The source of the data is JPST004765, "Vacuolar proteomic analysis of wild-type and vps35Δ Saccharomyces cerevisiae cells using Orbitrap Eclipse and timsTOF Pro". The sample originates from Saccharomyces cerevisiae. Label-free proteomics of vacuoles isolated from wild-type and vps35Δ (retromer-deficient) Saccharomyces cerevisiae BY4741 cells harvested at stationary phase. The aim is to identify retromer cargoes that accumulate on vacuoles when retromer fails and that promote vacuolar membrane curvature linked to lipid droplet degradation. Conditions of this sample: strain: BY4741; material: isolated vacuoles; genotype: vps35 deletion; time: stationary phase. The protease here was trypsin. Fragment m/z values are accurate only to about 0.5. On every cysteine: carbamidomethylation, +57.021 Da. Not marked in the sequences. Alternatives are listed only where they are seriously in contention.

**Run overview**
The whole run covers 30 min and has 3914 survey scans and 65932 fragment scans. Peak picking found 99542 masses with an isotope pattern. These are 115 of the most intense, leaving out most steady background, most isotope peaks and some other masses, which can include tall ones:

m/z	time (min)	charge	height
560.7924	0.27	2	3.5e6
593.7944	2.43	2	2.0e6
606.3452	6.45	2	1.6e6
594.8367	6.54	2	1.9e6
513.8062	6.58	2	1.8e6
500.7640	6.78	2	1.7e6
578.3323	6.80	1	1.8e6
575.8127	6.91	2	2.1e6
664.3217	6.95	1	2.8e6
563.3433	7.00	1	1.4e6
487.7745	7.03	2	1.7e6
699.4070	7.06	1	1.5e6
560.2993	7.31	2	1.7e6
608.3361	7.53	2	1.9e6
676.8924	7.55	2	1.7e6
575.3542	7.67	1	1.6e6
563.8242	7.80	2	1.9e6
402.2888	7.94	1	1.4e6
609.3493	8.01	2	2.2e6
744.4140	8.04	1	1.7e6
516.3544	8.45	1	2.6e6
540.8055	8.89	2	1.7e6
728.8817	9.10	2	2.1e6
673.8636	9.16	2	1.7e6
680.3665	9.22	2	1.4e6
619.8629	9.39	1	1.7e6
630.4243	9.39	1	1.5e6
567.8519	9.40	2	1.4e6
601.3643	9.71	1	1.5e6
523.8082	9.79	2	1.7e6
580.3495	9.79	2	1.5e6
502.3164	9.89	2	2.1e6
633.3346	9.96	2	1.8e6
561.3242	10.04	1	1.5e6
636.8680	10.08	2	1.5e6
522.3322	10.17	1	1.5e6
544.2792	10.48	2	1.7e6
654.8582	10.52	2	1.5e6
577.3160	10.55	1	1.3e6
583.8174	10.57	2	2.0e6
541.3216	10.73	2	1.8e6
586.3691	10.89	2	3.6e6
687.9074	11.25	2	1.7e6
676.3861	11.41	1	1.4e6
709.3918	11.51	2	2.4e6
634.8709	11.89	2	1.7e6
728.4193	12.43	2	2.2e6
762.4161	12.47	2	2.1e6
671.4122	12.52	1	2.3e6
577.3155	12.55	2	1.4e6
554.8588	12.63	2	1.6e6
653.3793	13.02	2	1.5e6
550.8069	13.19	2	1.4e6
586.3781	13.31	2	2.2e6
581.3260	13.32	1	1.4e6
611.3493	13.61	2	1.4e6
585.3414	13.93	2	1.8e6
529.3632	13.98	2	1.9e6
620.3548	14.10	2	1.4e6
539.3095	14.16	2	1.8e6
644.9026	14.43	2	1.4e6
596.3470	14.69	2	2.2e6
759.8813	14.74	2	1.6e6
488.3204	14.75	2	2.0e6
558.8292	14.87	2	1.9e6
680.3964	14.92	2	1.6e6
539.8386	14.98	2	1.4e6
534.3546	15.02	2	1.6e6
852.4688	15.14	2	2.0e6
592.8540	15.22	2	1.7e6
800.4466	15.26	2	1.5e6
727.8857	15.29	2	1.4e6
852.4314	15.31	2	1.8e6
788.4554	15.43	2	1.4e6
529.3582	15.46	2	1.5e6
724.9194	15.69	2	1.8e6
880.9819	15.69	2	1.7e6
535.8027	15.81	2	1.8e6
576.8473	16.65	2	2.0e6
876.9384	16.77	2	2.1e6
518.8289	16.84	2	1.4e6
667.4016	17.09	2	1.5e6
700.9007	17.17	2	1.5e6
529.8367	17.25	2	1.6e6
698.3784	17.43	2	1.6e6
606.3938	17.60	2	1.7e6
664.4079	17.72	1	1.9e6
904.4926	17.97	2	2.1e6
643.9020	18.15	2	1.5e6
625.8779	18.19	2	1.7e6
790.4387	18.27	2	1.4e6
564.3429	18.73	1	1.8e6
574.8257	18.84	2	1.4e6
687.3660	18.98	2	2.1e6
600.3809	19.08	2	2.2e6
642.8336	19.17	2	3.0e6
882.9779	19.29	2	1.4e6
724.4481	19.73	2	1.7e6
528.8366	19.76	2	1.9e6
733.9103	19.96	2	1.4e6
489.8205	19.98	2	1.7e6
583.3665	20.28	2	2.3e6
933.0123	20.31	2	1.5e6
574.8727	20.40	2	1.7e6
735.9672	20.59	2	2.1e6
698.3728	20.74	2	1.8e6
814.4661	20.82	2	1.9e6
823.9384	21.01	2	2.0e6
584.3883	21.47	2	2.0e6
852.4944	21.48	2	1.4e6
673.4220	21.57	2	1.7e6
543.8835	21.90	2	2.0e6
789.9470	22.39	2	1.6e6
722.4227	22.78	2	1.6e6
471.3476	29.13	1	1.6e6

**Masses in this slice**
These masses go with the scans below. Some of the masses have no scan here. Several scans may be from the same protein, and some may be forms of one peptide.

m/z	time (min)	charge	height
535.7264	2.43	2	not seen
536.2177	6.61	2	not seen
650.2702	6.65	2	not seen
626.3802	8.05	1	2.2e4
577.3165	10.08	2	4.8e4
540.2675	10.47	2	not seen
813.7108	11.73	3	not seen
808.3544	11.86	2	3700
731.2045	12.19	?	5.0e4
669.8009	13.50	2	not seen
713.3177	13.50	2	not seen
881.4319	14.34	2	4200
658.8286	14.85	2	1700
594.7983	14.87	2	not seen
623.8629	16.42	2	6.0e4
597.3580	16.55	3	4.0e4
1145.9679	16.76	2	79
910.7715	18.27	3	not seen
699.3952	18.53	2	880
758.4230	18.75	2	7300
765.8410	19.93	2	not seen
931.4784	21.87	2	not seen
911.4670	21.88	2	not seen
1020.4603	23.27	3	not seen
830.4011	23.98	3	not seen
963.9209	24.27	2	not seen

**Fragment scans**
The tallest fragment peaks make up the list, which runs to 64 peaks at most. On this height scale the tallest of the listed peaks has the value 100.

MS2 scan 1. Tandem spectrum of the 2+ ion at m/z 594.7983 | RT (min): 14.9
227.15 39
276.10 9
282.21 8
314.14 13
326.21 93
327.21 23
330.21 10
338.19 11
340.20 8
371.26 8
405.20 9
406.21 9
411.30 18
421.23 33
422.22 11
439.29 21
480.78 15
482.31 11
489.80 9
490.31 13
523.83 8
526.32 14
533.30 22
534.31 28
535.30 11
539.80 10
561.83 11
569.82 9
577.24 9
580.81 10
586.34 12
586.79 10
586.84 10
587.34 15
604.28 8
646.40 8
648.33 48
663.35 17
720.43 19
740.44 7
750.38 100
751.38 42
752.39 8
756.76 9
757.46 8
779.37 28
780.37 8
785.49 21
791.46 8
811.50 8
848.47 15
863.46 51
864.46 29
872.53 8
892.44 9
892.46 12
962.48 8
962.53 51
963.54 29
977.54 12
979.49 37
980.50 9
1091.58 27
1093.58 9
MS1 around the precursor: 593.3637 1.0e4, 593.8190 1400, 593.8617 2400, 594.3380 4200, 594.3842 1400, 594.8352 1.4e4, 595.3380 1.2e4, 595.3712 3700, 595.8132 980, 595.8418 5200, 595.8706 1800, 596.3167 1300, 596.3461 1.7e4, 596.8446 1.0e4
Peak labels:
421.23  y3 +CNK
534.31  y4 +I
663.35  y5 +E
750.38  y6 +S
863.46  y7 +I
962.53  y8 +V
1091.58  y9 +E
227.15  b2 +PE
326.21  b3 +V
439.29  b4 +I
526.32  b5 +S
411.30  a4
740.44  a7
422.22  y3+i
535.30  y4+i
751.38  y6+i
864.46  y7+i
963.54  y8+i
Leading candidate: PEVISEICNK, 99%

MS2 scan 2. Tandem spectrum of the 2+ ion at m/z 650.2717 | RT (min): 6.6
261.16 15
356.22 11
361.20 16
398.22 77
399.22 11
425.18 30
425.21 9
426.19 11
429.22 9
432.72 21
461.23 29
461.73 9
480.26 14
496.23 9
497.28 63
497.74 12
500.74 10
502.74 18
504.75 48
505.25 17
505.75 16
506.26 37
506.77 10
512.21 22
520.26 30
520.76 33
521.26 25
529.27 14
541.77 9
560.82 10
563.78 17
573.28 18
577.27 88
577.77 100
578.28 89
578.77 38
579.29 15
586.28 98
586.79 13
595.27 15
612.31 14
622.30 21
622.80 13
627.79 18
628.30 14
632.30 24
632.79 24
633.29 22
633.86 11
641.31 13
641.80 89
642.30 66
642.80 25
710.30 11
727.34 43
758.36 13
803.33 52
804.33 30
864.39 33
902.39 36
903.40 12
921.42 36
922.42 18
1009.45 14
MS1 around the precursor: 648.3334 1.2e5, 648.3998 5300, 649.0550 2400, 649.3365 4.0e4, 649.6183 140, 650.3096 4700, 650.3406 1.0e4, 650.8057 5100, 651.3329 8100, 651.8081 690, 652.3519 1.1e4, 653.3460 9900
Peak labels:
261.16  y2 +NQ
398.22  y3 +H
497.28  y4 +V
612.31  y5 +D
727.34  y6 +D
864.39  y7 +H
432.72  y7^2
921.42  y8 +G
461.23  y8^2
504.75  y9^2 +S
578.28  y10^2 +F
573.28  b6
803.33  b8 +DD
902.39  b9 +V
577.27  b11^2 +HN
480.26  y4-NH3
595.27  y5-NH3
710.30  y6-NH3
361.20  b4-H2O
641.31  precursor-H2O^2
399.22  y3+i
804.33  b8+i
922.42  y8+i
Leading candidate: GSFSGHDDVHNQ, 99%

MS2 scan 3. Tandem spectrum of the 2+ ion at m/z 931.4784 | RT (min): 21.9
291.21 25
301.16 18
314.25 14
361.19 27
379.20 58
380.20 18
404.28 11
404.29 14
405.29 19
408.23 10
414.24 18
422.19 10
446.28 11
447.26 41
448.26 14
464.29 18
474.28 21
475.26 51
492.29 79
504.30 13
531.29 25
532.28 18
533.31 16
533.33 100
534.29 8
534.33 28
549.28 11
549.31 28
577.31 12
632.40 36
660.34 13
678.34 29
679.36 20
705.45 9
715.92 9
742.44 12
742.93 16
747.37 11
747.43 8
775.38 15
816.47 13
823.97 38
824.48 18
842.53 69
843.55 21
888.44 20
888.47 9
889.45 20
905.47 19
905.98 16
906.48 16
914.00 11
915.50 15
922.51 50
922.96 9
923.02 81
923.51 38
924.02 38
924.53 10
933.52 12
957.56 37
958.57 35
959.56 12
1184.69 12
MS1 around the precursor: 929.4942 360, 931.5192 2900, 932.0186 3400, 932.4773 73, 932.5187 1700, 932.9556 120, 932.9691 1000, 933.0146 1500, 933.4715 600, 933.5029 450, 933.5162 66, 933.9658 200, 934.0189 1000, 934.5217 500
Peak labels: none made
Leading candidate: no reliable match

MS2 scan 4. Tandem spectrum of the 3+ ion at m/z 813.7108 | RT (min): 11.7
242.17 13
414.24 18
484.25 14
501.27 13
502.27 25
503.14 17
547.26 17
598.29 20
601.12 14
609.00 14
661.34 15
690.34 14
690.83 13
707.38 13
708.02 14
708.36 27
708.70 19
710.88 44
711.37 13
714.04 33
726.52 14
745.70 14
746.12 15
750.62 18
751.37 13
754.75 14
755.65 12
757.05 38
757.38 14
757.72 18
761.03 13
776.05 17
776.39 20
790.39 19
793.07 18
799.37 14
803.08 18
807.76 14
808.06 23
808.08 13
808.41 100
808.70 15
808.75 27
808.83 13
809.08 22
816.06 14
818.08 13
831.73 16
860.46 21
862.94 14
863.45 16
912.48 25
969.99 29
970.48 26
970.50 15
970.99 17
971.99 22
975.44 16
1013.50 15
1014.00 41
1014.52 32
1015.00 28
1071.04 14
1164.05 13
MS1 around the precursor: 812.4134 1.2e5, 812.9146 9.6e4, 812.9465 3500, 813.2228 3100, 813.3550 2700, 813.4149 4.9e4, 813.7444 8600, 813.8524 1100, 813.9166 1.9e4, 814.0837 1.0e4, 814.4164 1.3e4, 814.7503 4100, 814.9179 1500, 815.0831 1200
Peak labels:
860.46  y8
912.48  y17^2
969.99  y18^2 +D
1013.50  y19^2 +S
714.04  y20^3 +N
757.05  y21^3 +E
414.24  b4
501.27  b5 +S
790.39  b15^2
1014.52  y10-H2O
484.25  b5-NH3
598.29  b6-H2O
807.76  precursor-H2O^3
Leading candidate: LGENSDTGFVYHSATHSSSSLSR, 60%; another sequence or form, 40%

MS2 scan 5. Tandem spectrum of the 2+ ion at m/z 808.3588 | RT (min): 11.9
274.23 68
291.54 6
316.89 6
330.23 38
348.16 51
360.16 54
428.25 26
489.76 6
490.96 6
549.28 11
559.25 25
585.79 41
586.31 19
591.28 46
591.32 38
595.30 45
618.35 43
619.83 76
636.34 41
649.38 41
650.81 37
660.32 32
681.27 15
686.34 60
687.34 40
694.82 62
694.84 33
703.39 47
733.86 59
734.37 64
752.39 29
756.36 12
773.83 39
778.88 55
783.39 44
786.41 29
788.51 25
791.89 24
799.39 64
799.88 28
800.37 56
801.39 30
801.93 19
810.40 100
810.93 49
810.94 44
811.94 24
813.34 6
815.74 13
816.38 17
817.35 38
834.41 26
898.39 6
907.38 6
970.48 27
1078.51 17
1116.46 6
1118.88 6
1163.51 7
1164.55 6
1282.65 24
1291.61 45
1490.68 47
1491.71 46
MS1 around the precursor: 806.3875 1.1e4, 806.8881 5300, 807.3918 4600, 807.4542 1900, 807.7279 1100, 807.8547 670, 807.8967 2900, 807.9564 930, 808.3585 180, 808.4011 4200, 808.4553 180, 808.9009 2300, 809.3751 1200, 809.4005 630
Peak labels:
274.23  y2 +VR
549.28  y4 +CD
686.34  y5 +H
970.48  y7 +HF
694.82  y11^2
428.25  b4
559.25  b5 +M
783.39  b7 +SH
816.38  y6-NH3
799.39  precursor-H2O^2
Leading candidate: NLAEMSHFHCDVR, 99%

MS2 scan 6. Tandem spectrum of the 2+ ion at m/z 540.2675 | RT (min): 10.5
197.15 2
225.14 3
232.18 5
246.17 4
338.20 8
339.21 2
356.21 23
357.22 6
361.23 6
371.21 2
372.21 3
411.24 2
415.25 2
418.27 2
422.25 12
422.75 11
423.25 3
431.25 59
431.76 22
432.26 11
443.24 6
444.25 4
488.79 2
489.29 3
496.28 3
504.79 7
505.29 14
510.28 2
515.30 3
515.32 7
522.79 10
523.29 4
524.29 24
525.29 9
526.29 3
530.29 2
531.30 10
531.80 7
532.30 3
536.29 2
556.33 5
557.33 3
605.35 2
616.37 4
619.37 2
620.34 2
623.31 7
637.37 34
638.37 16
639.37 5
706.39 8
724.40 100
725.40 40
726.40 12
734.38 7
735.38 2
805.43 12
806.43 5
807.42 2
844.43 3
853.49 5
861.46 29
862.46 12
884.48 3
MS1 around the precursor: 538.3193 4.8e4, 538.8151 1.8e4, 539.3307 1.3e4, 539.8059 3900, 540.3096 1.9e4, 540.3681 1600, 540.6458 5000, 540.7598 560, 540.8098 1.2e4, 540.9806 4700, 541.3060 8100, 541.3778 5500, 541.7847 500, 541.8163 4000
Peak labels:
232.18  y2 +GR
361.23  y3 +E
524.29  y4 +Y
637.37  y5 +L
724.40  y6 +S
861.46  y7 +H
431.25  y7^2
504.79  y8^2 +F
356.21  b3 +AFH
443.24  b4 +S
556.33  b5 +L
619.37  y5-H2O
706.39  y6-H2O
844.43  y7-NH3
422.25  y7-H2O^2
338.20  b3-H2O
415.25  a4
531.30  precursor-H2O^2
357.22  b3+i
525.29  y4+i
638.37  y5+i
725.40  y6+i
862.46  y7+i
Leading candidate: AFHSLYEGR, 99%

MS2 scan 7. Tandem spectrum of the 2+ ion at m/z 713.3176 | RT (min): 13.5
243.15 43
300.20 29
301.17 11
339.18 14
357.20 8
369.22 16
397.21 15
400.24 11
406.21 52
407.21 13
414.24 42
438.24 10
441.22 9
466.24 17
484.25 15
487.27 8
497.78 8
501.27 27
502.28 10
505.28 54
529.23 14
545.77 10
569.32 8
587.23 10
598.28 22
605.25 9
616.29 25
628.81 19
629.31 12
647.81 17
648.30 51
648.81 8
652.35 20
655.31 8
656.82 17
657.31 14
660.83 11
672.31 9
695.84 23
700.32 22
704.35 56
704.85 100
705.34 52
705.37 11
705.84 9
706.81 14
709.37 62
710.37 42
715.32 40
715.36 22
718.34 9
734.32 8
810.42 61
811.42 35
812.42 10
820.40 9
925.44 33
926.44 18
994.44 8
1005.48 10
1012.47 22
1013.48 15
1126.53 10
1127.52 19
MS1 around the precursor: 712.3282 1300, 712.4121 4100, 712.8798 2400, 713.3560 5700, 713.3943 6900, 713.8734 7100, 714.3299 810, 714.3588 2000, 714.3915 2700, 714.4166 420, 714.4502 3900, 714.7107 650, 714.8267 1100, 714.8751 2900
Peak labels:
243.15  y2 +HS
406.21  y3 +Y
505.28  y4 +V
652.35  y5 +F
709.37  y6 +G
810.42  y7 +T
925.44  y8 +D
1012.47  y9 +S
1126.53  y10 +N
656.82  y12^2 +GE
300.20  b3 +LGE
414.24  b4 +N
501.27  b5 +S
616.29  b6 +D
487.27  y4-H2O
994.44  y9-H2O
497.78  y9-H2O^2
397.21  b4-NH3
484.25  b5-NH3
598.28  b6-H2O
700.32  b7-NH3
704.35  precursor-H2O^2
407.21  y3+i
502.28  b5+i
811.42  y7+i
926.44  y8+i
1013.48  y9+i
Leading candidate: LGENSDTGFVYHS, 99%

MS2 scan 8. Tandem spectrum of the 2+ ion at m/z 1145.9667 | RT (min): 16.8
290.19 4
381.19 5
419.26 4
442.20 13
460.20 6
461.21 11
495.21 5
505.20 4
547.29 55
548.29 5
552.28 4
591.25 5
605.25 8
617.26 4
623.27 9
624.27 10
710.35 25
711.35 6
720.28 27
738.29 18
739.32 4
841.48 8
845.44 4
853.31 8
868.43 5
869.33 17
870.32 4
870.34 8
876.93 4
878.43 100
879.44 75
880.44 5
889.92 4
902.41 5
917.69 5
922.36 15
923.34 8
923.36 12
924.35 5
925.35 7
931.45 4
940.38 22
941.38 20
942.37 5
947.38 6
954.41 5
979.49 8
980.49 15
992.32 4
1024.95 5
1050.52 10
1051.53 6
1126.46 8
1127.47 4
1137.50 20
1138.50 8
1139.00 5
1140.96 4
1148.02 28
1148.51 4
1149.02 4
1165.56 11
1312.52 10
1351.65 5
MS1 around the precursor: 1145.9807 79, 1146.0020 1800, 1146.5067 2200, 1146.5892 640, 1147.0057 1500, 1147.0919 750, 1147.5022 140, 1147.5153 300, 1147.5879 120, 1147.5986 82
Peak labels:
290.19  y2 +DR
547.29  y4 +EQ
710.35  y5 +Y
878.43  y7 +PA
979.49  y8 +T
1050.52  y9 +A
1165.56  y10 +D
1351.65  y11 +W
460.20  b4
623.27  b5 +Y
738.29  b6 +D
869.33  b7 +M
940.38  b8 +A
1126.46  b9 +W
1312.52  b11 +DA
1148.51  y10-NH3
442.20  b4-H2O
605.25  b5-H2O
720.28  b6-H2O
922.36  b8-H2O
841.48  a7
548.29  y4+i
711.35  y5+i
739.32  b6+i
870.32  b7+i
1051.53  y9+i
1127.47  b9+i
Leading candidate: ENTDYDMAWDATPAYEQDR, 99%

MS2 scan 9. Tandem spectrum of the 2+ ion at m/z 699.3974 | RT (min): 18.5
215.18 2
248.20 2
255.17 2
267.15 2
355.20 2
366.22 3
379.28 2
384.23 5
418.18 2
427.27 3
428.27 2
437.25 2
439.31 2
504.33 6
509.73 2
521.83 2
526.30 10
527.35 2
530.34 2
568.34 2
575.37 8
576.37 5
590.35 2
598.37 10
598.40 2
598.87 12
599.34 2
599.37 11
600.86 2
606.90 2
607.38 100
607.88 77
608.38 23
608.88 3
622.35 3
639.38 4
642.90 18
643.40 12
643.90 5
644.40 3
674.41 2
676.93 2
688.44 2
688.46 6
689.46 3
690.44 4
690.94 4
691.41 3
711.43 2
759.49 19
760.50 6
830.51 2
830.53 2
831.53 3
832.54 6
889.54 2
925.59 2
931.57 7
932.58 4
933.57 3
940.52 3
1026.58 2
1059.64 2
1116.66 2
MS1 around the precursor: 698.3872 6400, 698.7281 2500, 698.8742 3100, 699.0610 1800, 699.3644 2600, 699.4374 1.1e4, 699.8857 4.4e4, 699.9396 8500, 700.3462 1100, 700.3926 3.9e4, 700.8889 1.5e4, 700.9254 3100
Peak labels:
504.33  y4
575.37  y5 +A
688.46  y6 +L
759.49  y7 +A
830.53  y8 +A
931.57  y9 +T
1059.64  y10 +Q
530.34  y10^2
607.38  y12^2 +PG
642.90  y13^2 +A
639.38  b7
598.37  y12-H2O^2
622.35  b7-NH3
690.44  precursor-H2O^2
689.46  y6+i
760.50  y7+i
932.58  y9+i
Leading candidate: IAPGQTAALAMVVR, 99%

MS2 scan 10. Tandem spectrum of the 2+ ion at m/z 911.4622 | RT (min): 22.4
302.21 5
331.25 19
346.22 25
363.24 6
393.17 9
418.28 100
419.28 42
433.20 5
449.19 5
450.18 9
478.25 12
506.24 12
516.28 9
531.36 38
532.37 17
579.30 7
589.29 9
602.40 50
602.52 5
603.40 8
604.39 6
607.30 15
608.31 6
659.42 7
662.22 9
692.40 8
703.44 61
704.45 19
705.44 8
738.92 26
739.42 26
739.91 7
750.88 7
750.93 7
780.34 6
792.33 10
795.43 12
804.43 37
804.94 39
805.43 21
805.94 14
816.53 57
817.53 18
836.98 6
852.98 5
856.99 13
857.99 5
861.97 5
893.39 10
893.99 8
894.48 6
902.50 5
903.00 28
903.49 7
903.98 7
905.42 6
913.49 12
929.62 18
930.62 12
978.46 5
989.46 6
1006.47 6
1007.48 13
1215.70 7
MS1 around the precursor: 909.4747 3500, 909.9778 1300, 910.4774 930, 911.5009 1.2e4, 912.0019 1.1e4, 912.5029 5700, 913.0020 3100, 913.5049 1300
Peak labels:
331.25  y3 +VGR
418.28  y4 +S
531.36  y5 +I
602.40  y6 +A
703.44  y7 +T
816.53  y8 +L
929.62  y9 +I
1215.70  y12 +GDN
738.92  y14^2 +CT
804.43  y15^2 +M
346.22  b3 +TIM
506.24  b4 +C
607.30  b5 +T
893.39  b8 +GDN
1006.47  b9 +I
795.43  y15-H2O^2
589.29  b5-H2O
989.46  b9-NH3
478.25  a4
579.30  a5
978.46  a9
902.50  precursor-H2O^2
532.37  y5+i
608.31  b5+i
704.45  y7+i
817.53  y8+i
930.62  y9+i
Leading candidate: TIMCTGDNILTAISVGR, 99%

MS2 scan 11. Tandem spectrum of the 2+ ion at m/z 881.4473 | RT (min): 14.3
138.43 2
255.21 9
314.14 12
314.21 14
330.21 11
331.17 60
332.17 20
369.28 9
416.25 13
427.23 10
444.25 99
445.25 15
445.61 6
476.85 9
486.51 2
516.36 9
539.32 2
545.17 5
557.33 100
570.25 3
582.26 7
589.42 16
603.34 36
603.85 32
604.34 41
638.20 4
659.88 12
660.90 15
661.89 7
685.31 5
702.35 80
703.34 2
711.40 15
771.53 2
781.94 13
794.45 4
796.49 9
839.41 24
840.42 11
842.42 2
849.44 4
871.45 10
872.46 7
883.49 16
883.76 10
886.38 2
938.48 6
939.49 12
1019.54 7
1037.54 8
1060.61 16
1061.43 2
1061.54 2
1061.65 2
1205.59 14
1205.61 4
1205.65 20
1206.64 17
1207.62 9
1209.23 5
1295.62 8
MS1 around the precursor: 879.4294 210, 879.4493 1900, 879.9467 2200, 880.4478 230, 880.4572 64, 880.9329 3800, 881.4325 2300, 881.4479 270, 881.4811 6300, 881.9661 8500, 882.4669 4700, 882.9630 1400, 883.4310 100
Peak labels:
702.35  y6
839.41  y7 +H
938.48  y8 +V
1037.54  y9 +V
1205.65  y11 +PA
603.34  y11^2
659.88  y12^2 +I
331.17  b3 +NSE
444.25  b4 +I
557.33  b5 +I
1060.61  b10
794.45  b15^2
685.31  y6-NH3
1019.54  y9-H2O
314.21  b3-NH3
427.23  b4-NH3
539.32  b5-H2O
416.25  a4
796.49  a8
445.25  b4+i
703.34  y6+i
840.42  y7+i
1061.43  b10+i
1206.64  y11+i
Leading candidate: NSEIIPAVVHPDSNNR, 99%

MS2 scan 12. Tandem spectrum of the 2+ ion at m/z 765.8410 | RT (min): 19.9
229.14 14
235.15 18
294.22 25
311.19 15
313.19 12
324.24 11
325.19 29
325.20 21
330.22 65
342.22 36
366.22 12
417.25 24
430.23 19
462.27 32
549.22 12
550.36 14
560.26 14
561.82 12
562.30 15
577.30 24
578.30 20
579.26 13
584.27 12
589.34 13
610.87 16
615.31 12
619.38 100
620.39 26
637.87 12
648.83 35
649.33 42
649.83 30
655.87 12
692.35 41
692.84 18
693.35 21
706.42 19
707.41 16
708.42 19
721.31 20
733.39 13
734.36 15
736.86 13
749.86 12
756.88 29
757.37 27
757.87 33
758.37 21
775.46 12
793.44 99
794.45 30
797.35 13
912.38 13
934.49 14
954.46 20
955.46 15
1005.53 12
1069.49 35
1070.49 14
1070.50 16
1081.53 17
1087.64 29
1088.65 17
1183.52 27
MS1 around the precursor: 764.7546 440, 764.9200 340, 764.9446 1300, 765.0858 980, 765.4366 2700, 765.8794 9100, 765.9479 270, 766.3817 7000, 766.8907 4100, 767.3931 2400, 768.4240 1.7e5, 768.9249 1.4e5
Peak labels: none made
Leading candidate: none found

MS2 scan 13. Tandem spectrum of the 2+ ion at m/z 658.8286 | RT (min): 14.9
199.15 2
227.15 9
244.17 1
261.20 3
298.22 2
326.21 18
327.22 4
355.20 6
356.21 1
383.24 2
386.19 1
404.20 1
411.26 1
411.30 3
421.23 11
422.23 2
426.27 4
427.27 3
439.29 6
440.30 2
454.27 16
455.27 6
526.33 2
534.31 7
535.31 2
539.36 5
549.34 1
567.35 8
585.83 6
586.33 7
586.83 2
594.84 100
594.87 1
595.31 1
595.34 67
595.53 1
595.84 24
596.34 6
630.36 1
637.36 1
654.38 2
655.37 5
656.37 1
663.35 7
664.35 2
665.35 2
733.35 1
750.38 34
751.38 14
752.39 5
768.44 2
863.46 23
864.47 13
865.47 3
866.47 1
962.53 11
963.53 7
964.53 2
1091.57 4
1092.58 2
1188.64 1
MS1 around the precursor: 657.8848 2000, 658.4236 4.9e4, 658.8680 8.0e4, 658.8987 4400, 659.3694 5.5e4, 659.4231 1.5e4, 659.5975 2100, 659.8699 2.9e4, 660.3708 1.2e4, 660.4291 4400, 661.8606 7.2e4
Compared with scan 1, this peptide measures about 128.06 Da heavier. Recurring here: that scan's y3, y4, y5, y6, y7, y8 and y9. Moved by the same mass: that scan's b2 to 355.20 (b4 here), b3 to 454.27 (b5 here), b4 to 567.35 (b6 here), b5 to 654.38 (b7 here).
Peak labels:
261.20  y2 +NK
421.23  y3 +C
534.31  y4 +I
663.35  y5 +E
750.38  y6 +S
863.46  y7 +I
962.53  y8 +V
1091.57  y9 +E
594.84  y10^2 +P
355.20  b4
454.27  b5 +V
567.35  b6 +I
654.38  b7 +S
549.34  b6-H2O
426.27  a5
539.36  a6
356.21  b4+i
422.23  y3+i
455.27  b5+i
535.31  y4+i
664.35  y5+i
751.38  y6+i
864.47  y7+i
963.53  y8+i
1092.58  y9+i
Leading candidate: GAPEVISEICNK, 99%

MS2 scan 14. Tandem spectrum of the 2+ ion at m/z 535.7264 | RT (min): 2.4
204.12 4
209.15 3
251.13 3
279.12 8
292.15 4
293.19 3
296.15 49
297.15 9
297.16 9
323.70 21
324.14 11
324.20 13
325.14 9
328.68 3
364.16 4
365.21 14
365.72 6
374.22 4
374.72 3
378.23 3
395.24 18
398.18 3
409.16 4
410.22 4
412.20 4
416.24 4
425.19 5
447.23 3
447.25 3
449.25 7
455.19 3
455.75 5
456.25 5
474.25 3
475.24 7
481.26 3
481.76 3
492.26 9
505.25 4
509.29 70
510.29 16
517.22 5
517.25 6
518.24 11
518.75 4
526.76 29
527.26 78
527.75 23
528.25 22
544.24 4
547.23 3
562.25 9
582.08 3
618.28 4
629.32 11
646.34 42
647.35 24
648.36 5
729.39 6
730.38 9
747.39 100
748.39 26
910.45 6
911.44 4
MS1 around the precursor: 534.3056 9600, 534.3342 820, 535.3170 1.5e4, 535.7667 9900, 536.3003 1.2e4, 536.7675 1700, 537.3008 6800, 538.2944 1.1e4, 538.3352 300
Peak labels:
395.24  y3 +GYR
509.29  y4 +N
646.34  y5 +H
323.70  y5^2
747.39  y6 +T
374.22  y6^2
910.45  y7 +Y
455.75  y7^2
324.20  b2 +CY
425.19  b3 +T
562.25  b4 +H
378.23  y3-NH3
492.26  y4-NH3
629.32  y5-NH3
729.39  y6-H2O
730.38  y6-NH3
365.21  y6-H2O^2
544.24  b4-H2O
296.15  a2
526.76  precursor-H2O^2
510.29  y4+i
748.39  y6+i
Leading candidate: CYTHNGYR, 99%

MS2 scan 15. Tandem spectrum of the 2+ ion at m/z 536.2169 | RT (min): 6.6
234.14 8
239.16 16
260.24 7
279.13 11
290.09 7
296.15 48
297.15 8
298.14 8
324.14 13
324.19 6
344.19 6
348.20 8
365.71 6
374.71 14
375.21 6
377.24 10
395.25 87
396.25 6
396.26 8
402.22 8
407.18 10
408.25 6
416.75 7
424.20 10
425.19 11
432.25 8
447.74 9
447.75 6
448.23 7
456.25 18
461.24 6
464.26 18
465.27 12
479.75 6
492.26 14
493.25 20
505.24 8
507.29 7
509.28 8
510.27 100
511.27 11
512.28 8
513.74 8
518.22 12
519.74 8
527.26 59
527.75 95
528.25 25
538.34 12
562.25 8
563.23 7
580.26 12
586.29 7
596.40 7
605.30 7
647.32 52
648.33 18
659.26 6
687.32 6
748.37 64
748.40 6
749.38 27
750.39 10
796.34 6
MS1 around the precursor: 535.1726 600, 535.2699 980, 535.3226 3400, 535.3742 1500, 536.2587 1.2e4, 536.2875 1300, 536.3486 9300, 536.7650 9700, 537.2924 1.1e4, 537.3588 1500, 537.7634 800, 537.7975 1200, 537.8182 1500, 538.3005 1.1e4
Against scan 14, the neutral mass is about 0.98 Da heavier. Shared peaks include that scan's b2, b3, b4, y3, y6^2 and y7^2.
Peak labels:
395.25  y3 +GYR
510.27  y4 +N(deam)
647.32  y5 +H
748.37  y6 +T
374.71  y6^2
456.25  y7^2 +Y
324.14  b2 +CY
425.19  b3 +T
562.25  b4 +H
377.24  y3-H2O
493.25  y4-NH3
407.18  b3-H2O
659.26  b5-H2O
296.15  a2
527.26  precursor-H2O^2
396.25  y3+i
511.27  y4+i
648.33  y5+i
Leading candidate: CYTHN(deam)GYR, 98%

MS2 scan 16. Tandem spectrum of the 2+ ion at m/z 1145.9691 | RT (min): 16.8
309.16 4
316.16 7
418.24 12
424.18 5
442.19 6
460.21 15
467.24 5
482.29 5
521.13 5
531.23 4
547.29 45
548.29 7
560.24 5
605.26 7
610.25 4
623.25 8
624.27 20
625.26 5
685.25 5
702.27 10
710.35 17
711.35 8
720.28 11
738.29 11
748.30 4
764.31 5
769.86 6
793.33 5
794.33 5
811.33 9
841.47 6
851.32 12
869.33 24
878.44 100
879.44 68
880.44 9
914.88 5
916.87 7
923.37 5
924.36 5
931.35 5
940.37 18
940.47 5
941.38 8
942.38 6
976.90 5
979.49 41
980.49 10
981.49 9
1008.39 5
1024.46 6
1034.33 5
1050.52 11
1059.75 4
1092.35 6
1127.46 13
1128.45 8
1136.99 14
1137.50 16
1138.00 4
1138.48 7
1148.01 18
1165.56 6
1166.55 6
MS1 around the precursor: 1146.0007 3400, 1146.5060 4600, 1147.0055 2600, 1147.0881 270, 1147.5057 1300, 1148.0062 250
Same precursor as scan 8 and at about the same time. Recurring here: scan 8's b7, b8, y4, y5, y7, y8, y9 and y10.
Peak labels:
418.24  y3 +QDR
547.29  y4 +E
710.35  y5 +Y
878.44  y7 +PA
979.49  y8 +T
1050.52  y9 +A
1165.56  y10 +D
1024.46  y17^2
460.21  b4
623.25  b5 +Y
738.29  b6 +D
869.33  b7 +M
940.37  b8 +A
764.31  y6-NH3
442.19  b4-H2O
605.26  b5-H2O
720.28  b6-H2O
851.32  b7-H2O
923.37  b8-NH3
1136.99  precursor-H2O^2
548.29  y4+i
711.35  y5+i
879.44  y7+i
980.49  y8+i
Leading candidate: ENTDYDMAWDATPAYEQDR, 90%

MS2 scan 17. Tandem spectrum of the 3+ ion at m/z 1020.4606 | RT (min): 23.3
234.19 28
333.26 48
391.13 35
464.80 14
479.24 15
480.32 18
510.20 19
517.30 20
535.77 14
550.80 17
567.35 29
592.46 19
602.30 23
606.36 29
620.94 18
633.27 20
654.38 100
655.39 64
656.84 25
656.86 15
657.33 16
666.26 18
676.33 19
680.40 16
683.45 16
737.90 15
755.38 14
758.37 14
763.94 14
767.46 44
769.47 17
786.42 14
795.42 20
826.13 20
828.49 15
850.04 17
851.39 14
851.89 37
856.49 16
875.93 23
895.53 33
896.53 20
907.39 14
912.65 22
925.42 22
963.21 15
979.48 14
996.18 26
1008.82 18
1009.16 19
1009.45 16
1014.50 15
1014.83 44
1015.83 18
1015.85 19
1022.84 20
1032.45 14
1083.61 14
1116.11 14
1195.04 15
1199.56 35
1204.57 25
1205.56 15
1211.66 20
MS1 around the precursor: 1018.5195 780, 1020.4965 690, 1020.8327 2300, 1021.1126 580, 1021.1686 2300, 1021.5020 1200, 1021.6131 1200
Peak labels:
234.19  y2 +SK
333.26  y3 +V
480.32  y4 +F
567.35  y5 +S
654.38  y6 +S
767.46  y7 +I
895.53  y8 +Q
1083.61  y10 +ST
1211.66  y11 +Q
606.36  y11^2
907.39  b8
851.39  b14^2
1032.45  b17^2 +FQS
657.33  b6-H2O
758.37  b7-H2O
1014.83  precursor-H2O^3
896.53  y8+i
Leading candidate: FPATEETMYQLCDDFQSTQISSFVSK, 90%

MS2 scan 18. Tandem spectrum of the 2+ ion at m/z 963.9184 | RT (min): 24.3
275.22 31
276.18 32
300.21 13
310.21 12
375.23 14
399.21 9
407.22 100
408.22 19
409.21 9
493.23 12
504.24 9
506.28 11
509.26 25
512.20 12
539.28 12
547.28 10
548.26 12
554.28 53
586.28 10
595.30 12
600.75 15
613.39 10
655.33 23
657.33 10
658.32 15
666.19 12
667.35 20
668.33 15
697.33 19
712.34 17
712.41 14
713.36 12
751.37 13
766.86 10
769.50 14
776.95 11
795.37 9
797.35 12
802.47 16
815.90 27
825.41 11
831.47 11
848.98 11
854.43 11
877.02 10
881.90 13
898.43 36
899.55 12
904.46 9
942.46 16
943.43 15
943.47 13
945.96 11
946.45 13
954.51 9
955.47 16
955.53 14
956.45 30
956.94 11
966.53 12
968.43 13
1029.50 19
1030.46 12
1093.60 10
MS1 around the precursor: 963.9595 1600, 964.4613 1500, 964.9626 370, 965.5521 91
Peak labels:
275.22  y2 +QK
795.37  y6
942.46  y7 +F
1029.50  y8 +S
407.22  b3 +MFQ
554.28  b4 +F
655.33  b5 +T
712.34  b6 +G
898.43  b7 +W
968.43  b8-NH3
408.22  b3+i
899.55  b7+i
1030.46  y8+i
Leading candidate: MFQFTGWSFEEDFQK, 99%

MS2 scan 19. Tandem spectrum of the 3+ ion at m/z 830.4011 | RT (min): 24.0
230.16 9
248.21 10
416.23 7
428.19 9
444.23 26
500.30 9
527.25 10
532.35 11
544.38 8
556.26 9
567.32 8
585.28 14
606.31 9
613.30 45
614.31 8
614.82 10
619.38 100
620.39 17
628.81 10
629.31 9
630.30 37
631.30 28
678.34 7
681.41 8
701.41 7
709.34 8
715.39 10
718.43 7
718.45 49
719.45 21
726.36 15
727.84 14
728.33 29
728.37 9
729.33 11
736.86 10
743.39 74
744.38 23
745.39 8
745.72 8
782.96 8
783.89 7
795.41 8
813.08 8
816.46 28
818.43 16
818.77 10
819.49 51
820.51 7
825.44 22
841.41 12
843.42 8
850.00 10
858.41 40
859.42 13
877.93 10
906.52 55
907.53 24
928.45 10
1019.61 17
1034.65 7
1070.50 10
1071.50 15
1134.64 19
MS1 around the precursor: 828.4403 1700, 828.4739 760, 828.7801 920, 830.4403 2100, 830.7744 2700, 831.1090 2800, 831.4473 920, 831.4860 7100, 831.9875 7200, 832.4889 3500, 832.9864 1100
Peak labels:
248.21  y2 +TK
532.35  y5 +NGL
619.38  y6 +S
718.45  y7 +V
819.49  y8 +T
906.52  y9 +S
1019.61  y10 +L
1134.64  y11 +D
816.46  y15^2
444.23  b4
630.30  b5 +W
743.39  b6 +I
858.41  b7 +D
1070.50  b9 +PD
678.34  b11^2 +WV
230.16  y2-H2O
613.30  b5-NH3
726.36  b6-NH3
841.41  b7-NH3
416.23  a4
715.39  a6
614.31  b5-NH3+i
620.39  y6+i
719.45  y7+i
744.38  b6+i
820.51  y8+i
859.42  b7+i
907.53  y9+i
Leading candidate: TNNNWIDPDWVDLSTVSNGLTK, 99%

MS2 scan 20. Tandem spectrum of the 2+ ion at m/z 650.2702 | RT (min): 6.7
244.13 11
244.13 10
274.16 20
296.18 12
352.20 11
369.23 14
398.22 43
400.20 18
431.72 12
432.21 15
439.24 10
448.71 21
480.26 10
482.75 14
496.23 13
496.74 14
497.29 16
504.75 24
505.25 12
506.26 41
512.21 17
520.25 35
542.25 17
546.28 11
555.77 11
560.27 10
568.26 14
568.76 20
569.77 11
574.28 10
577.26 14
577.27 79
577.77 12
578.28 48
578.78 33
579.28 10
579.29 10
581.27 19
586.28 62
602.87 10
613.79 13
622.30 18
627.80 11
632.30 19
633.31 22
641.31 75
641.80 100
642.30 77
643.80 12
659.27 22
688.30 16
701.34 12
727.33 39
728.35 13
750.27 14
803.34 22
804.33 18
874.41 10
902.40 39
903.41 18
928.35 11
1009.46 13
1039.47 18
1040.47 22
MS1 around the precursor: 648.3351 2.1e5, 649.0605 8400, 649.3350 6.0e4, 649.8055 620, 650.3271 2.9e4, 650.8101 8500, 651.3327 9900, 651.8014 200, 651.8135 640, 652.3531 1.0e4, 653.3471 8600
Same precursor as scan 2 and at about the same time. Recurring here: that scan's b8, b9, b11^2, y3, y4, y6 and y9^2.
Peak labels:
398.22  y3 +HNQ
497.29  y4 +V
727.33  y6 +DD
504.75  y9^2 +SGH
688.30  b7
803.34  b8 +D
902.40  b9 +V
1039.47  b10 +H
520.25  b10^2
577.27  b11^2 +N
244.13  y2-NH3
480.26  y4-NH3
274.16  b3-H2O
874.41  a9
641.31  precursor-H2O^2
728.35  y6+i
Leading candidate: GSFSGHDDVHNQ, 99%

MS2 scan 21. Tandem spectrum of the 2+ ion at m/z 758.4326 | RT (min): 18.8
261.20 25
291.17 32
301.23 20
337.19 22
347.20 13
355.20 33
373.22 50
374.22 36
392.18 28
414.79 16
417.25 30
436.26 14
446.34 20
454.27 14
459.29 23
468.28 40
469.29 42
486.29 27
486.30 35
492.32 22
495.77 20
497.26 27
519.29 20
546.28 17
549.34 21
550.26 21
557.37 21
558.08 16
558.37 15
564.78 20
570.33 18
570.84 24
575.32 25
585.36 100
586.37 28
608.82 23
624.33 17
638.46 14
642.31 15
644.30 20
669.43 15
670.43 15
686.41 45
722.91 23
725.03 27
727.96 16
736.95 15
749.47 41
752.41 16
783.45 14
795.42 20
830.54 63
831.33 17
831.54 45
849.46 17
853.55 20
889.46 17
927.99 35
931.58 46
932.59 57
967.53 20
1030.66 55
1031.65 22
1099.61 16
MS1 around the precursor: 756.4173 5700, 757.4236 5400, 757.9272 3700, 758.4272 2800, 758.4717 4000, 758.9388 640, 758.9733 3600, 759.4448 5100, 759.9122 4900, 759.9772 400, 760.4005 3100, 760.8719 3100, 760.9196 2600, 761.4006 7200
Peak labels:
446.34  y4
830.54  y8
931.58  y9 +T
1030.66  y10 +V
373.22  b4
486.30  b5 +I
585.36  b6 +V
686.41  b7 +T
783.45  b8 +P
355.20  b4-H2O
468.28  b5-H2O
557.37  a6
749.47  precursor-H2O^2
586.37  b6+i
1031.65  y10+i
Leading candidate: PTSSIVTPLSSSLVK, 90%

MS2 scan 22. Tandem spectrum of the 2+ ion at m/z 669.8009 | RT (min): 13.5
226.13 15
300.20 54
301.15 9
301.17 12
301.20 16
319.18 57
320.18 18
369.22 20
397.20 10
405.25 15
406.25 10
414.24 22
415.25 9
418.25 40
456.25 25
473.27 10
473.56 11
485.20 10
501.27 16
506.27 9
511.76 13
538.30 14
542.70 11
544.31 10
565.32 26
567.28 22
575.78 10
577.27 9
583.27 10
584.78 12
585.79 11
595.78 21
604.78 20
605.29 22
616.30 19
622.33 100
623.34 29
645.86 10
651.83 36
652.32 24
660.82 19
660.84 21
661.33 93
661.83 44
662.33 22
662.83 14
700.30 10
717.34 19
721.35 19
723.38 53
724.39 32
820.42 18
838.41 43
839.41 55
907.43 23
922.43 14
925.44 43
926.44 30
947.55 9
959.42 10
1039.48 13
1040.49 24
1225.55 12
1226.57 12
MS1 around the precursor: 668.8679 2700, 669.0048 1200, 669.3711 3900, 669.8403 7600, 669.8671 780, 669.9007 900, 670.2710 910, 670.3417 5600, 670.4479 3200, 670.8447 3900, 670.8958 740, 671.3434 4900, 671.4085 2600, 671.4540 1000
Relative to scan 7, the neutral mass is about 87.03 Da lighter. Shared peaks include scan 7's b3, b4, b5 and b6. Shifted by that mass: scan 7's y3 to 319.18 (y2 here), y4 to 418.25 (y3 here), y5 to 565.32 (y4 here), y6 to 622.33 (y5 here), y7 to 723.38 (y6 here).
Peak labels:
319.18  y2 +YH
418.25  y3 +V
565.32  y4 +F
622.33  y5 +G
723.38  y6 +T
838.41  y7 +D
925.44  y8 +S
1039.48  y9 +N
584.78  y10^2 +E
1225.55  y11 +G
300.20  b3 +LGE
414.24  b4 +N
501.27  b5 +S
616.30  b6 +D
717.34  b7 +T
820.42  y7-H2O
907.43  y8-H2O
397.20  b4-NH3
700.30  b7-NH3
473.27  a5
660.84  precursor-H2O^2
623.34  y5+i
724.39  y6+i
926.44  y8+i
Leading candidate: LGENSDTGFVYH, 99%

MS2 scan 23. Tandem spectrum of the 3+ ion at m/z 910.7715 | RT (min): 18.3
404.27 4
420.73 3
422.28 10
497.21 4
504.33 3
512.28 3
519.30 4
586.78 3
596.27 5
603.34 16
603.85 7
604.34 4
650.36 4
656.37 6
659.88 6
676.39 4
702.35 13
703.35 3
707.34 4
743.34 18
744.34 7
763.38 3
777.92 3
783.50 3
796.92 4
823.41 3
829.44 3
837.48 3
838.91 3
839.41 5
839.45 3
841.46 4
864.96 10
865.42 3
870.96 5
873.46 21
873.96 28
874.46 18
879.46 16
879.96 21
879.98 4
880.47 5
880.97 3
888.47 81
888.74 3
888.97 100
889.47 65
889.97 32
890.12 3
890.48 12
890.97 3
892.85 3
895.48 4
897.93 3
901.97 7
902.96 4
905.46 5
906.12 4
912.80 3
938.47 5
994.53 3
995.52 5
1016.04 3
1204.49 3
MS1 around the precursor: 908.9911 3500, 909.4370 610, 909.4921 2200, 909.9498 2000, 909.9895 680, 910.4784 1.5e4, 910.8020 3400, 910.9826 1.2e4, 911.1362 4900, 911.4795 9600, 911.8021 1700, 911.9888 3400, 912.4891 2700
Compared with scan 11, the neutral mass is about 968.41 Da heavier. Recurring here: that scan's y6, y7, y8, y11^2 and y12^2.
Peak labels:
702.35  y6
839.41  y7 +H
938.47  y8 +V
603.34  y11^2 +PAV
659.88  y12^2 +I
994.53  y18^2
497.21  b4
596.27  b5 +V
743.34  b6 +F
763.38  b13^2
703.35  y6+i
744.34  b6+i
Leading candidate: HEDDVFPENSEIIPAVVHPDSNNR, 90%

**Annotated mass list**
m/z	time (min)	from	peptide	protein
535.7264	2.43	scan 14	CYTHNGYR	YPK9
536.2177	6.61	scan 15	CYTHN(deam)GYR	YPK9
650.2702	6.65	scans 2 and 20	GSFSGHDDVHNQ	YPK9
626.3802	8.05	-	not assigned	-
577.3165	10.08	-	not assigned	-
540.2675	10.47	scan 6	AFHSLYEGR	YPK9
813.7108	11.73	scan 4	LGENSDTGFVYHSATHSSSSLSR (uncertain)	YPK9, if the peptide is right
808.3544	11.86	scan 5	NLAEMSHFHCDVR	YPK9
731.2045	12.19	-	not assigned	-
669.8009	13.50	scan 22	LGENSDTGFVYH	YPK9
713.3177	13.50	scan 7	LGENSDTGFVYHS	YPK9
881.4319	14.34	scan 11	NSEIIPAVVHPDSNNR	YPK9
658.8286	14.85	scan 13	GAPEVISEICNK	YPK9
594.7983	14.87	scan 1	PEVISEICNK	YPK9
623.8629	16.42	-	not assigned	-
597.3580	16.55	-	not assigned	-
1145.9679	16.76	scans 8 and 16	ENTDYDMAWDATPAYEQDR	YPK9
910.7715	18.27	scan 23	HEDDVFPENSEIIPAVVHPDSNNR	YPK9
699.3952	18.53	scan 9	IAPGQTAALAMVVR	YPK9
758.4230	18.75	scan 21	PTSSIVTPLSSSLVK	FMP41
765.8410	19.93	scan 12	not assigned	-
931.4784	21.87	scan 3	not assigned	-
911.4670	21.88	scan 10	TIMCTGDNILTAISVGR	YPK9
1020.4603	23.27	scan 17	FPATEETMYQLCDDFQSTQISSFVSK	YPK9
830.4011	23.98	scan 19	TNNNWIDPDWVDLSTVSNGLTK	YPK9
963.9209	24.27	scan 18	MFQFTGWSFEEDFQK	YPK9

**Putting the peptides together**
- Scans 1, 2, 5, 6, 7, 8, 9, 10, 11, 13, 14, 15, 16, 17, 18, 19, 20, 22 and 23: 16 peptides of Vacuolar cation-transporting ATPase YPK9 (YPK9, Q12697). These scans cover residues 136-154, 199-211, 264-275, 443-464, 542-554, 613-638, 652-665, 865-879, 881-913, 959-970, 983-990 and 1049-1065 of its 1472 residues. Scan 4 may belong here too.